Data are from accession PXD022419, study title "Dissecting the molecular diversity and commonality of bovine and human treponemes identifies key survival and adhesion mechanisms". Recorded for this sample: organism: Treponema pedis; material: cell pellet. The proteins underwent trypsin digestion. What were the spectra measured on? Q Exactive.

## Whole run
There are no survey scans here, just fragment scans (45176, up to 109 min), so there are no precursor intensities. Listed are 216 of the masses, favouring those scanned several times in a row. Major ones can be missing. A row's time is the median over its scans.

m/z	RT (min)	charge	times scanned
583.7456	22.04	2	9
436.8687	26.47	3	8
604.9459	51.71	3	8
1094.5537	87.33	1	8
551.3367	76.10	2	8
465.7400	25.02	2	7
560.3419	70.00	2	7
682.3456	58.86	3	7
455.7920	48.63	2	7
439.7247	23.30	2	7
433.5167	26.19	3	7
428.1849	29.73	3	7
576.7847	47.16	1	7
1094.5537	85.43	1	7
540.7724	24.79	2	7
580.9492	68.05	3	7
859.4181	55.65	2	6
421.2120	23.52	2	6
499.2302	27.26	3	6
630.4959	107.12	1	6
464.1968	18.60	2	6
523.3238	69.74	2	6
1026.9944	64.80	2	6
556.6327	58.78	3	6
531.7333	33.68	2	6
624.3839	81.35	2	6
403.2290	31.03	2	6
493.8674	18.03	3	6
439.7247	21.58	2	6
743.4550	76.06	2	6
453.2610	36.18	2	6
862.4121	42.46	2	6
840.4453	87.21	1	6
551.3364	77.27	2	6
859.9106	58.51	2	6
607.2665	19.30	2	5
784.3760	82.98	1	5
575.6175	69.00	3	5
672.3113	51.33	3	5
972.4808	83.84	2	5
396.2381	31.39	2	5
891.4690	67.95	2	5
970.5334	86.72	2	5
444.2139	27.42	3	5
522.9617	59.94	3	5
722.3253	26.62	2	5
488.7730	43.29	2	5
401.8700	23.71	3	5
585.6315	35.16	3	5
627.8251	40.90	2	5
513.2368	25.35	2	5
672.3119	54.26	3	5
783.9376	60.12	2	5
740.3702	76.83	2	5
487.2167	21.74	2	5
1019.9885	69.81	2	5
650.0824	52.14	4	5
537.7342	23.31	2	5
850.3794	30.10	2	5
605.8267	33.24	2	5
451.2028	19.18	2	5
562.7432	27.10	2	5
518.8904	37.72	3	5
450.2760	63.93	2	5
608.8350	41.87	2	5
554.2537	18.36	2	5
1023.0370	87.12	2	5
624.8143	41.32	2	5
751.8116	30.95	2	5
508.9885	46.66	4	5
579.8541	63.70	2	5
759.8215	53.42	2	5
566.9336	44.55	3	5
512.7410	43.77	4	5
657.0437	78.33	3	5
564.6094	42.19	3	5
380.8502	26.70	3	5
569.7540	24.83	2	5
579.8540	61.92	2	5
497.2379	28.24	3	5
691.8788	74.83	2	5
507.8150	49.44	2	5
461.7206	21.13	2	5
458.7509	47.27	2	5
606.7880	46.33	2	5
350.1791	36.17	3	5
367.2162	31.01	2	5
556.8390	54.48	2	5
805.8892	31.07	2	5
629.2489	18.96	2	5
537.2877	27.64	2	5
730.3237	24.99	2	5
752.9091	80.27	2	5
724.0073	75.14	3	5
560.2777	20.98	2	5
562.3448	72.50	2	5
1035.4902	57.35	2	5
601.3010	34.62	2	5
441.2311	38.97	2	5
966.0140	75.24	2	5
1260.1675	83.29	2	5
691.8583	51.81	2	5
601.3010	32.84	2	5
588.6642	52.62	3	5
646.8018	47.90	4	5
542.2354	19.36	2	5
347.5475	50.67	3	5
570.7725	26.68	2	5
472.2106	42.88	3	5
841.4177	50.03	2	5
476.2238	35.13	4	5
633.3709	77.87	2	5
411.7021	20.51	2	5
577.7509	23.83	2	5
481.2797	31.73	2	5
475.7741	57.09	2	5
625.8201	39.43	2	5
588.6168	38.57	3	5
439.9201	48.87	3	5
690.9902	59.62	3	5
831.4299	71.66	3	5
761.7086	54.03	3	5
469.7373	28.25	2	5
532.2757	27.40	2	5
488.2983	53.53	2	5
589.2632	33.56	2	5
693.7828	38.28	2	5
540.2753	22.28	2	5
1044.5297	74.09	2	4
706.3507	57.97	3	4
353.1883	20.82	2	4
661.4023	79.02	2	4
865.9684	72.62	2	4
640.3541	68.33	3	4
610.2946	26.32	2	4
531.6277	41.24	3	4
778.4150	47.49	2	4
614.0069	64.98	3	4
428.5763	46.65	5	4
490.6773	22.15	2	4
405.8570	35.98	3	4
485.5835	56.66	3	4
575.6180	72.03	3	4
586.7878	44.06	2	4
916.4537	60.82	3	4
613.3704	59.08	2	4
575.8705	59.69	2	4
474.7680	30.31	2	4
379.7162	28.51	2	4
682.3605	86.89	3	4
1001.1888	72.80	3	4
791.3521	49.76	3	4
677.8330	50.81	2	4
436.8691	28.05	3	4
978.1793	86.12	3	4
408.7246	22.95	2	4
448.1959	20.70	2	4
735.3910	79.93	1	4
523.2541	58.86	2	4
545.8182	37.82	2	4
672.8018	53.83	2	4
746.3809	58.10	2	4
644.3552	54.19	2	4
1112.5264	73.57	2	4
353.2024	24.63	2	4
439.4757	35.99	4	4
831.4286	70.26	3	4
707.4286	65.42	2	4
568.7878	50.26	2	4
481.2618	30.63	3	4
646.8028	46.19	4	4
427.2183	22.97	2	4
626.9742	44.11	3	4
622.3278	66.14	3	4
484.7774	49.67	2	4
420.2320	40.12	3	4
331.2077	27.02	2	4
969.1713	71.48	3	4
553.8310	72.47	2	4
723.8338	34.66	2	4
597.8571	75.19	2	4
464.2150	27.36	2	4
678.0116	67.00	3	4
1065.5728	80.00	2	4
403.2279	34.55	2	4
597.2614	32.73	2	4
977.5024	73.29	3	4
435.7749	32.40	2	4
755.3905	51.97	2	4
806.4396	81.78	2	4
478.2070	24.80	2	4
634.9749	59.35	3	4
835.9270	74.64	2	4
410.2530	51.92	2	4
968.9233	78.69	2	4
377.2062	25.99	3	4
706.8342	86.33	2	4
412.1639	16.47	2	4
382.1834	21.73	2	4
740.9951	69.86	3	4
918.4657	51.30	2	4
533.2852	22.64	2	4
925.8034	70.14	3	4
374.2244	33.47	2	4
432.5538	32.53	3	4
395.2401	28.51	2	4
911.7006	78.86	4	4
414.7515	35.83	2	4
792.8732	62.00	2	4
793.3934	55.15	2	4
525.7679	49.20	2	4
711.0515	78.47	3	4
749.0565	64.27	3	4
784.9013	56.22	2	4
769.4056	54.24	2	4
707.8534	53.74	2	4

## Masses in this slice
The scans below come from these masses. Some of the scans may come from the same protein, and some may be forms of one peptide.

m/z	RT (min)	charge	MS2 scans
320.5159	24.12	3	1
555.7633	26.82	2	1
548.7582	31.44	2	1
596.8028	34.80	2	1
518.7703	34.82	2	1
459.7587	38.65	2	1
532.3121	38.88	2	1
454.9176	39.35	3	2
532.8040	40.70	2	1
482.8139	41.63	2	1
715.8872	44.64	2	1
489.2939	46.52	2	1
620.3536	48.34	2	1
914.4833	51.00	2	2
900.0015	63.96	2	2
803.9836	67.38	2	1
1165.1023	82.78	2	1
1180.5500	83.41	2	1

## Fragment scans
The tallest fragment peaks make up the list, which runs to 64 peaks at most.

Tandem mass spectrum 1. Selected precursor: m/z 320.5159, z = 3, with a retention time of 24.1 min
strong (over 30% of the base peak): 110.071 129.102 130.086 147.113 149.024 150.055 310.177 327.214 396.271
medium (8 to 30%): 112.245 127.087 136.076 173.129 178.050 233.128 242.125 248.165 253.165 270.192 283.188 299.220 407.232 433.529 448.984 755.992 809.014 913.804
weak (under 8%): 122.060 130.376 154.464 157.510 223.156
Marked peaks:
147.113,y1
310.177,y2
407.232,y3
270.192,b2
327.214,b3
129.102,y1-H2O
130.086,y1-NH3
253.165,b2-NH3
127.087,b2-NH3++
299.220,a3
136.076,immonium Y
Potential peptides:
#1 LRGPEPYK (0.90)
From: Large ribosomal subunit protein uL6 (rplF, S5ZR12, Treponema pedis)

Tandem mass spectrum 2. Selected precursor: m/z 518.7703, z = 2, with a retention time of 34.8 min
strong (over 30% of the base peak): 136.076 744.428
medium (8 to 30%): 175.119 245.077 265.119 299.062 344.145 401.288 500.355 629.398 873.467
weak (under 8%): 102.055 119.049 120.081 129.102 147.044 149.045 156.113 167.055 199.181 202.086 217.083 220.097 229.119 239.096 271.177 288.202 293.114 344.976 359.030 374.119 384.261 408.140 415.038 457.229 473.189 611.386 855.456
Marked peaks:
175.119,y1
288.202,y2
401.288,y3
500.355,y4
629.398,y5
744.428,y6
873.467,y7
293.114,b2
408.140,b3
271.177,y2-NH3
384.261,y3-NH3
611.386,y5-H2O
855.456,y7-H2O
265.119,a2
217.083,internal ED-CO
229.119,internal EV
245.077,internal ED
344.145,internal DEV
374.119,internal EDE
457.229,internal DEVI
473.189,internal EDEV
102.055,immonium E
136.076,immonium Y
Potential peptides:
#1 YEDEVIIR (0.99)
From: Large ribosomal subunit protein uL6 (rplF, S5ZR12, Treponema pedis)

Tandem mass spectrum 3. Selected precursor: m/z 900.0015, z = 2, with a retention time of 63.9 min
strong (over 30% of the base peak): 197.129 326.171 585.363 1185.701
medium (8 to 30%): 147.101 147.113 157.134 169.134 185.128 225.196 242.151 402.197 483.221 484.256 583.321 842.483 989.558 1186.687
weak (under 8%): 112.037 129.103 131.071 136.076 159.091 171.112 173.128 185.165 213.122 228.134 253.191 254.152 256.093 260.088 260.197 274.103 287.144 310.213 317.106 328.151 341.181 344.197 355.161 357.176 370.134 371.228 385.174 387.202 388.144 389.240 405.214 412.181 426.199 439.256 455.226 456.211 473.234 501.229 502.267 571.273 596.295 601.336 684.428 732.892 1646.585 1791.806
Marked peaks:
147.113,y1
260.197,y2
389.240,y3
585.363,y5
684.428,y6
989.558,y9
1185.701,y11
185.128,b2
242.151,b3
501.229,b6
129.103,y1-H2O
371.228,y3-H2O
426.199,b5-H2O
483.221,b6-H2O
157.134,a2
473.234,a6
169.134,internal PV-CO
171.112,internal IG
197.129,internal PV
260.088,internal GSD
310.213,internal LPV
326.171,internal PVE
344.197,internal PVF
405.214,internal VFGT
439.256,internal PVEI
502.267,internal PVFGT
601.336,internal PVFGTV
Potential peptides:
#1 AIGSDGLPVFGTVPVEIK (0.98)
From: Lipoprotein (TPE_2684, S6A588, Treponema pedis)

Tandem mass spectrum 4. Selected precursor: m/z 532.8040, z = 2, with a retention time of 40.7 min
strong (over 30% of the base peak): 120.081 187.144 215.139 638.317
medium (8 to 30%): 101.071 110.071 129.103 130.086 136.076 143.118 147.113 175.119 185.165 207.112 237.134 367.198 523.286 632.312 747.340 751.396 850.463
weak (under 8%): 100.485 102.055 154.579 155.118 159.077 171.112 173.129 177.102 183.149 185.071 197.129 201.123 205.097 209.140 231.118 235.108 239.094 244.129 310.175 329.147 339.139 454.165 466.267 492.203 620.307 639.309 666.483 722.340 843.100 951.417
Marked peaks:
147.113,y1
310.175,y2
367.198,y3
466.267,y4
523.286,y5
638.317,y6
751.396,y7
850.463,y8
215.139,b2
129.103,y1-H2O
130.086,y1-NH3
197.129,b2-H2O
187.144,a2
329.147,internal N[Deamidated]GVG
136.076,immonium Y
Potential peptides:
#1 TLVIN[Deamidated]GVGYK (0.99)
From: Large ribosomal subunit protein uL6 (rplF, S5ZR12, Treponema pedis)

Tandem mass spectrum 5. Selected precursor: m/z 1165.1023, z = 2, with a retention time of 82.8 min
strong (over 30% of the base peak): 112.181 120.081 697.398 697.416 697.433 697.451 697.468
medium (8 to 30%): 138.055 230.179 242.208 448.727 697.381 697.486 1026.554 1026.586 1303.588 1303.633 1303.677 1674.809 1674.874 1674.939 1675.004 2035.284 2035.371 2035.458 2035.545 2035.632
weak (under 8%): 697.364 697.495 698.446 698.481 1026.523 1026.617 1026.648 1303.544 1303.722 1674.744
Marked peaks:
697.433,y7
1026.586,y10
1303.722,y12
1303.588,b11
120.081,immonium F
Potential peptides:
#1 FGEEVFFAVNYITDPVVIGGR (0.60)
From: Uncharacterized protein (FUT82_14460, A0A0B7GZG6, Treponema phagedenis), if the peptide is right

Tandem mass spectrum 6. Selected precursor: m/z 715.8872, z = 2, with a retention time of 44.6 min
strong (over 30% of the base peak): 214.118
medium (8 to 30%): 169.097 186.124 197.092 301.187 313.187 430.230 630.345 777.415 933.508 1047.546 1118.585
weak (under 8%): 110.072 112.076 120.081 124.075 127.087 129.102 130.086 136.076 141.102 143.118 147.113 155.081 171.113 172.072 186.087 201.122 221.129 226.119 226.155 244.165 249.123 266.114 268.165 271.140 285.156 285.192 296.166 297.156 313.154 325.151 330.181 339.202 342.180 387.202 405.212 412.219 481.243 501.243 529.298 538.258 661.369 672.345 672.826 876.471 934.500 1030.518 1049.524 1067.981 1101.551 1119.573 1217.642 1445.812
Marked peaks:
147.113,y1
244.165,y2
301.187,y3
430.230,y4
529.298,y5
630.345,y6
777.415,y7
933.508,y9
1047.546,y10
1118.585,y11
1217.642,y12
214.118,b2
313.187,b3
129.102,y1-H2O
130.086,y1-NH3
226.155,y2-H2O
412.219,y4-H2O
1030.518,y10-NH3
1101.551,y11-NH3
197.092,b2-NH3
481.243,b5-NH3
538.258,b6-NH3
186.124,a2
285.192,a3
127.087,internal GP-CO
143.118,internal VA-CO
155.081,internal GP
171.113,internal VA
172.072,internal NG
186.087,internal AN
201.122,internal TV
221.129,internal FT-CO
249.123,internal FT
271.140,internal NGV
285.156,internal NVA
405.212,internal GVFT
120.081,immonium F
Potential peptides:
#1 VNVANGVFTVEGPK (0.99)
From: Large ribosomal subunit protein uL6 (rplF, S5ZR12, Treponema pedis)

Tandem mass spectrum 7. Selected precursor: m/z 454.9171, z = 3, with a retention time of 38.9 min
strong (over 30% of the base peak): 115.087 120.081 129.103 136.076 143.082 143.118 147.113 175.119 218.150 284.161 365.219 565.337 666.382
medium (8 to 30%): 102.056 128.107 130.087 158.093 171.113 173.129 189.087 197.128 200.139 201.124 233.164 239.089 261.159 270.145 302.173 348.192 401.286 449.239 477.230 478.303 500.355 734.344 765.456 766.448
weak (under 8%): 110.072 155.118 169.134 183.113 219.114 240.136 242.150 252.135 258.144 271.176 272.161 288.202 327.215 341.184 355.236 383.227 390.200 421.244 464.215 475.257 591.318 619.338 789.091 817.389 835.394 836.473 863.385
Relative to scan 2, this peptide measures about 326.20 Da heavier. Shared peaks include scan 2's y1, y2, y3 and y4. Shifted by that mass: scan 2's b3 to 734.344 (b6 here).
Marked peaks:
175.119,y1
288.202,y2
401.286,y3
500.355,y4
171.113,b2
327.215,b3
734.344,b6
863.385,b7
158.093,y1-NH3
271.176,y2-NH3
143.118,a2
835.394,a7
449.239,precursor-NH3+++
102.056,immonium E
136.076,immonium Y
Potential peptides:
#1 GIRYEDEVIIR (0.90)
From: Large ribosomal subunit protein uL6 (rplF, S5ZR12, Treponema pedis)
Likely interfering peptide: AAVTSLFAK, 2+, precursor 454.27. Ions: b2 143.082, y1 147.113, y2 218.150, b3 242.150, y3 365.219, y4 478.303, y5 565.337, y6 666.382

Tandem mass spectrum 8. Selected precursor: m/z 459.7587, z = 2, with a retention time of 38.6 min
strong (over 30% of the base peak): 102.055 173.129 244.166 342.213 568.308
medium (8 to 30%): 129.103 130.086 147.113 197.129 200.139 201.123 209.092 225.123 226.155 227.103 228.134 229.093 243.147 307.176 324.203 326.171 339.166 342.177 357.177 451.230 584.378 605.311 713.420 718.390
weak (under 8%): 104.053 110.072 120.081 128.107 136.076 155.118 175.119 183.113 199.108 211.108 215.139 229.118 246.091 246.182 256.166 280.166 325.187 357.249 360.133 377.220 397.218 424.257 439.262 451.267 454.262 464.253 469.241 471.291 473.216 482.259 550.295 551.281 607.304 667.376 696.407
Marked peaks:
147.113,y1
246.182,y2
377.220,y3
605.311,y5
718.390,y6
201.123,b2
129.103,y1-H2O
130.086,y1-NH3
183.113,b2-H2O
173.129,a2
342.177,internal LNN
360.133,internal NNM
473.216,internal LNNM
104.053,immonium M
Potential peptides:
#1 SLLNNMVK (0.98)
From: Large ribosomal subunit protein uL6 (rplF, S5ZR12, Treponema pedis)
Likely interfering peptide: NKVPEVELNIPK, 3+, precursor 460.60. Ions: b2 243.147, y2 244.166, b3 342.213, y3 357.249, y4 471.291, b5 568.308, y5 584.378, b6 667.376, y6 713.420

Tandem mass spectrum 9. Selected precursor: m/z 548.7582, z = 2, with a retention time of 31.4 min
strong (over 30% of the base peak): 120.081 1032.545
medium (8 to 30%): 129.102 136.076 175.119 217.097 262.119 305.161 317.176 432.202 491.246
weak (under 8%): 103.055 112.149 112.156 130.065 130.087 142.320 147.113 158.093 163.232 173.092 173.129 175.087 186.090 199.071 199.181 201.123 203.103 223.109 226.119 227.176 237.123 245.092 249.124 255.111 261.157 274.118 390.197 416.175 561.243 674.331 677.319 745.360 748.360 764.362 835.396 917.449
Marked peaks:
147.113,y1
261.157,y2
390.197,y3
491.246,y4
677.319,y5
764.362,y6
835.396,y7
262.119,b2
129.102,y1-H2O
130.087,y1-NH3
237.123,y4-H2O++
245.092,b2-NH3
305.161,a3
120.081,immonium F
Potential peptides:
#1 FNASWTENK (0.99)
From: Uncharacterized protein (FUT82_14460, A0A0B7GZG6, Treponema phagedenis)

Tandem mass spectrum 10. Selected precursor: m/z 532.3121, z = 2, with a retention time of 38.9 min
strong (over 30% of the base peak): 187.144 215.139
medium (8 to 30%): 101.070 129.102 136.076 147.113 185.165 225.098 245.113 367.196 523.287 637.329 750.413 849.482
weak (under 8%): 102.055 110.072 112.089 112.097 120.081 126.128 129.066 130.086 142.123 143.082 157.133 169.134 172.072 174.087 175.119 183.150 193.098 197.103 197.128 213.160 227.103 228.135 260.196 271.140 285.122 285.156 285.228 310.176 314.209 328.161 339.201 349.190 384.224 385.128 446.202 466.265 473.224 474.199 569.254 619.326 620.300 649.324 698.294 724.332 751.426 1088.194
Compared with scan 4, this peptide measures about 0.98 Da lighter. The peaks in common include that scan's b2, y1, y2, y3, y4 and y5. Shifted by that mass: that scan's y6 to 637.329, y7 to 750.413, y8 to 849.482.
Marked peaks:
147.113,y1
310.176,y2
367.196,y3
466.265,y4
523.287,y5
637.329,y6
750.413,y7
849.482,y8
215.139,b2
314.209,b3
129.102,y1-H2O
130.086,y1-NH3
349.190,y3-H2O
620.300,y6-NH3
197.128,b2-H2O
187.144,a2
172.072,internal NG
185.165,internal LV-CO
213.160,internal LV
228.135,internal IN
271.140,internal NGV
285.156,internal ING
328.161,internal NGVG
384.224,internal VING
136.076,immonium Y
Potential peptides:
#1 TLVINGVGYK (0.99)
From: Large ribosomal subunit protein uL6 (rplF, S5ZR12, Treponema pedis)

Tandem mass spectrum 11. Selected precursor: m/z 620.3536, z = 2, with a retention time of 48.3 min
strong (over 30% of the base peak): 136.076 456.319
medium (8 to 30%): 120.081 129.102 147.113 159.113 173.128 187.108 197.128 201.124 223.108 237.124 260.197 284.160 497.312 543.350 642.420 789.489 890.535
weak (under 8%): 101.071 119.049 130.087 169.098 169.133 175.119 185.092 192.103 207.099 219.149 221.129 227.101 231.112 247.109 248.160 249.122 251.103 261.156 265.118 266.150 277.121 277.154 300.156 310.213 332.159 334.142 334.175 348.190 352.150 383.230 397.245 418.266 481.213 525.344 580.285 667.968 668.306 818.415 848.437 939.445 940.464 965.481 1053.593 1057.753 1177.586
Marked peaks:
147.113,y1
260.197,y2
456.319,y4
543.350,y5
642.420,y6
789.489,y7
890.535,y8
1053.593,y9
187.108,b2
129.102,y1-H2O
130.087,y1-NH3
525.344,y5-H2O
169.098,b2-H2O
332.159,b3-H2O
159.113,a2
169.133,internal PV-CO
185.092,internal SP
197.128,internal PV
221.129,internal TF-CO
223.108,internal SY-CO
231.112,internal TF-H2O
237.124,internal YT-CO
247.109,internal YT-H2O
249.122,internal TF
251.103,internal SY
265.118,internal YT
266.150,internal VSP-H2O
284.160,internal VSP
310.213,internal PVI
334.142,internal SYT-H2O
334.175,internal FVS
348.190,internal TFV
352.150,internal SYT
383.230,internal VSPV
397.245,internal SPVI
120.081,immonium F
136.076,immonium Y
Potential peptides:
#1 VSYTFVSPVIK (0.99)
From: Uncharacterized protein (FUT82_14460, A0A0B7GZG6, Treponema phagedenis)

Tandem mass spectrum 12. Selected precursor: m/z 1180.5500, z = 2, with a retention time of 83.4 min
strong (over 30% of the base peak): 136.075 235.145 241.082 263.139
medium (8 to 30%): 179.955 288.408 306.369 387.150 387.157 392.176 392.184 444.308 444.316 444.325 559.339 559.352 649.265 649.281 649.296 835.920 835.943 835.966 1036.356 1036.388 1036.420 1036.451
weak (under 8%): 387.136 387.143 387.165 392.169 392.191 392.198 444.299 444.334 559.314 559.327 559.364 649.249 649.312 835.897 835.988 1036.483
Marked peaks:
444.316,y4
559.339,y5
263.139,b2
392.184,b3
649.281,b5
235.145,a2
387.150,internal EEQ
136.075,immonium Y
Potential peptides:
#1 VYEEQVSMMEMVMDVDAIIK (0.90)
From: Glycine/sarcosine/betaine reductase complex protein A (TPE_1230, S5ZU69, Treponema pedis)

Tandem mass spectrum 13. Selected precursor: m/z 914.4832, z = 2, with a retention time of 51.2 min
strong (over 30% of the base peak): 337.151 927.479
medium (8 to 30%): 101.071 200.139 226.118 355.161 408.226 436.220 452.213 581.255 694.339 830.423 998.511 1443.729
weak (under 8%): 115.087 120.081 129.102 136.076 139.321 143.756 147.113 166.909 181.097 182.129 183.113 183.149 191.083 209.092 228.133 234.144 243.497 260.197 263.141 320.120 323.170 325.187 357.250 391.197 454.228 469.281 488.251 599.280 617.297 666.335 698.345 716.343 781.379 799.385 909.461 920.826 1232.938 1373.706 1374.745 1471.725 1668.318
Marked peaks: no ion series assigned
Potential peptides: no confident match

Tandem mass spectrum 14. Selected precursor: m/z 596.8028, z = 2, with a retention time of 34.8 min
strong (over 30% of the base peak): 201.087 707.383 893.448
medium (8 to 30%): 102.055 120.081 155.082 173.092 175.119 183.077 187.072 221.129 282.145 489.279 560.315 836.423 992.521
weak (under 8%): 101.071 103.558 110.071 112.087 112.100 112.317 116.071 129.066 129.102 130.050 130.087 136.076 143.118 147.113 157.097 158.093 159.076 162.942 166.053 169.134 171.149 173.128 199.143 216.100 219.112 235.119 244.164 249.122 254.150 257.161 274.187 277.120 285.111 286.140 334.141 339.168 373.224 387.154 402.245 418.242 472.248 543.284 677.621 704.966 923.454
Marked peaks:
175.119,y1
274.187,y2
402.245,y3
489.279,y4
560.315,y5
707.383,y6
836.423,y7
893.448,y8
992.521,y9
201.087,b2
158.093,y1-NH3
257.161,y2-NH3
472.248,y4-NH3
543.284,y5-NH3
183.077,b2-H2O
282.145,b3-H2O
339.168,b4-H2O
102.055,a1
173.092,a2
129.102,internal VG-CO
157.097,internal VG
159.076,internal AS
187.072,internal GE
216.100,internal SQ
219.112,internal FA
249.122,internal EF-CO
277.120,internal EF
286.140,internal VGE
334.141,internal GEF
101.071,immonium Q
112.087,immonium R-NH3
120.081,immonium F
Potential peptides:
#1 EAVGEFASQVR (0.99)
From: Large ribosomal subunit protein uL6 (rplF, S5ZR12, Treponema pedis)

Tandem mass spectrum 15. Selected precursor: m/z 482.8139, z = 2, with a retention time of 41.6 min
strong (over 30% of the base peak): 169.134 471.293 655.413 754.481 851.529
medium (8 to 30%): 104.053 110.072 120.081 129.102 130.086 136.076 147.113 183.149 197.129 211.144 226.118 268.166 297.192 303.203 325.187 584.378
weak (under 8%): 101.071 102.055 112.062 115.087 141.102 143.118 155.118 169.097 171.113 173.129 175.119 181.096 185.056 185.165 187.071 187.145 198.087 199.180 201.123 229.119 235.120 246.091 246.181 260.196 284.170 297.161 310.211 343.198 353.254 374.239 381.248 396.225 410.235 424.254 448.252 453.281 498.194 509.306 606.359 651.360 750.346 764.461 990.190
Marked peaks:
147.113,y1
246.181,y2
303.203,y3
374.239,y4
471.293,y5
584.378,y6
655.413,y7
754.481,y8
851.529,y9
211.144,b2
310.211,b3
381.248,b4
129.102,y1-H2O
130.086,y1-NH3
183.149,a2
353.254,a4
141.102,internal PA-CO
143.118,internal VA-CO
169.097,internal PA
169.134,internal PV-CO
171.113,internal VA
197.129,internal PV
226.118,internal PAG
268.166,internal PVA
325.187,internal PAGV
Potential peptides:
#1 LPVAIPAGVK (0.99)
From: Large ribosomal subunit protein uL6 (rplF, S5ZR12, Treponema pedis)

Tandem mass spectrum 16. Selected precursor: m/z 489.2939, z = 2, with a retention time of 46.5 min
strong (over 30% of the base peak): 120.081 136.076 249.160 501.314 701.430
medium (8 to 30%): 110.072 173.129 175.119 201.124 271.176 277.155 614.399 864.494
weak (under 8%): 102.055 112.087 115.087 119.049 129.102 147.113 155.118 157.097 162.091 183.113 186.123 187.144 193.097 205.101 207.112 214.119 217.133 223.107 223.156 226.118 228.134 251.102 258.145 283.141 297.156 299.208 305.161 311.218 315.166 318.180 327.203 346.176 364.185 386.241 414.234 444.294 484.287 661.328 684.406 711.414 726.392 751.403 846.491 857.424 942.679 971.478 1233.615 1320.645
Marked peaks:
175.119,y1
444.294,y4
501.314,y5
614.399,y6
701.430,y7
864.494,y8
277.155,b2
364.185,b3
271.176,y2-NH3
484.287,y5-NH3
684.406,y7-NH3
846.491,y8-H2O
346.176,b3-H2O
249.160,a2
129.102,internal GV-CO
157.097,internal GV
173.129,internal SL-CO
183.113,internal SL-H2O
201.124,internal SL
214.119,internal GGV
223.107,internal YS-CO
228.134,internal LGG
251.102,internal YS
258.145,internal SLG
315.166,internal SLGG
327.203,internal LGGV
112.087,immonium R-NH3
136.076,immonium Y
Potential peptides:
#1 LYSLGGVLR (0.99)
From: Lipoprotein (TPE_2684, S6A588, Treponema pedis)

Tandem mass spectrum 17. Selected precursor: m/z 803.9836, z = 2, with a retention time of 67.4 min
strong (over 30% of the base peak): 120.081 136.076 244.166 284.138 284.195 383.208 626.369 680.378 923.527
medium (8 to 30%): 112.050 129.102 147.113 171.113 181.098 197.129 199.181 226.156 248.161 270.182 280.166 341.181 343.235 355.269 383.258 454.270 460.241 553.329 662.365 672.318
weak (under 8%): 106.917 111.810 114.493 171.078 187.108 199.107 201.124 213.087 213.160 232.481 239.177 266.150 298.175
Marked peaks:
147.113,y1
244.166,y2
343.235,y3
626.369,y5
923.527,y8
171.113,b2
284.195,b3
383.258,b4
129.102,y1-H2O
226.156,y2-H2O
553.329,b6-H2O
355.269,a4
270.182,internal GLV
280.166,internal PTV-H2O
298.175,internal PTV
383.208,internal VPW
680.378,internal PTVPWV
Potential peptides:
#1 LGLVSTLPTVPWVPK (0.99)
From: Uncharacterized protein (FUT82_14460, A0A0B7GZG6, Treponema phagedenis)

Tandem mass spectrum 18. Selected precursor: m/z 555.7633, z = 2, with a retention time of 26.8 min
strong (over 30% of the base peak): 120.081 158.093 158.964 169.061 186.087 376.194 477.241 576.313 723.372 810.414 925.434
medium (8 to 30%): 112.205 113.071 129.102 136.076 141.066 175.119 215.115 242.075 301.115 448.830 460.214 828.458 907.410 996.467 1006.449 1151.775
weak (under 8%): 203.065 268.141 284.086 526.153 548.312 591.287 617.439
Marked peaks:
175.119,y1
376.194,y4
477.241,y5
576.313,y6
723.372,y7
810.414,y8
925.434,y9
996.467,y10
186.087,b2
301.115,b3
215.115,y2-NH3
460.214,y5-NH3
907.410,y9-H2O
169.061,b2-NH3
284.086,b3-NH3
158.093,a2
203.065,internal DS
120.081,immonium F
Potential peptides:
#1 NADSFVTGSGR (0.99)
From: Uncharacterized protein (FUT82_14460, A0A0B7GZG6, Treponema phagedenis)

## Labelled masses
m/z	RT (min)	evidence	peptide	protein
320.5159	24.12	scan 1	LRGPEPYK	rplF
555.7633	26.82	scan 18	NADSFVTGSGR	Uncharacterized protein (A0A0B7GZG6)
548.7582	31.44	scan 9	FNASWTENK	Uncharacterized protein (A0A0B7GZG6)
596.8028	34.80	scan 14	EAVGEFASQVR	rplF
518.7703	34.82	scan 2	YEDEVIIR	rplF
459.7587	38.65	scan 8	SLLNNMVK	rplF
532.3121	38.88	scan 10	TLVINGVGYK	rplF
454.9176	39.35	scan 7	GIRYEDEVIIR	rplF
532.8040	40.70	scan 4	TLVIN[Deamidated]GVGYK	rplF
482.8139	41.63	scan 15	LPVAIPAGVK	rplF
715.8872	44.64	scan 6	VNVANGVFTVEGPK	rplF
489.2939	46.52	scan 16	LYSLGGVLR	Lipoprotein (S6A588)
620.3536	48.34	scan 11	VSYTFVSPVIK	Uncharacterized protein (A0A0B7GZG6)
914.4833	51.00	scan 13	not assigned	-
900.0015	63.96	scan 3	AIGSDGLPVFGTVPVEIK	Lipoprotein (S6A588)
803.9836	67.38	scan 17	LGLVSTLPTVPWVPK	Uncharacterized protein (A0A0B7GZG6)
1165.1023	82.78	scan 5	FGEEVFFAVNYITDPVVIGGR (uncertain)	Uncharacterized protein (A0A0B7GZG6), if the peptide is right
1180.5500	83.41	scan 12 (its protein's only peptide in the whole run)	VYEEQVSMMEMVMDVDAIIK	Glycine/sarcosine/betaine reductase complex protein A (S5ZU69) (rests on one peptide)

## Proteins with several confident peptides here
- Scans 1, 2, 4, 6, 7, 8, 10, 14 and 15: 8 peptides of Large ribosomal subunit protein uL6 (rplF, S5ZR12, Treponema pedis). These scans cover residues 7-30, 71-78, 87-96, 139-149, 151-158 and 161-171 of its 179 residues.
- Scans 3 and 16: 2 peptides of Lipoprotein (TPE_2684, S6A588, Treponema pedis). These scans cover residues 39-56 and 329-337 of its 793 residues.
- Scans 9, 11, 17 and 18: 4 peptides of Uncharacterized protein (FUT82_14460, A0A0B7GZG6, Treponema phagedenis). These scans cover residues 123-148, 170-180 and 238-246 of its 277 residues. Scan 5 may belong here too.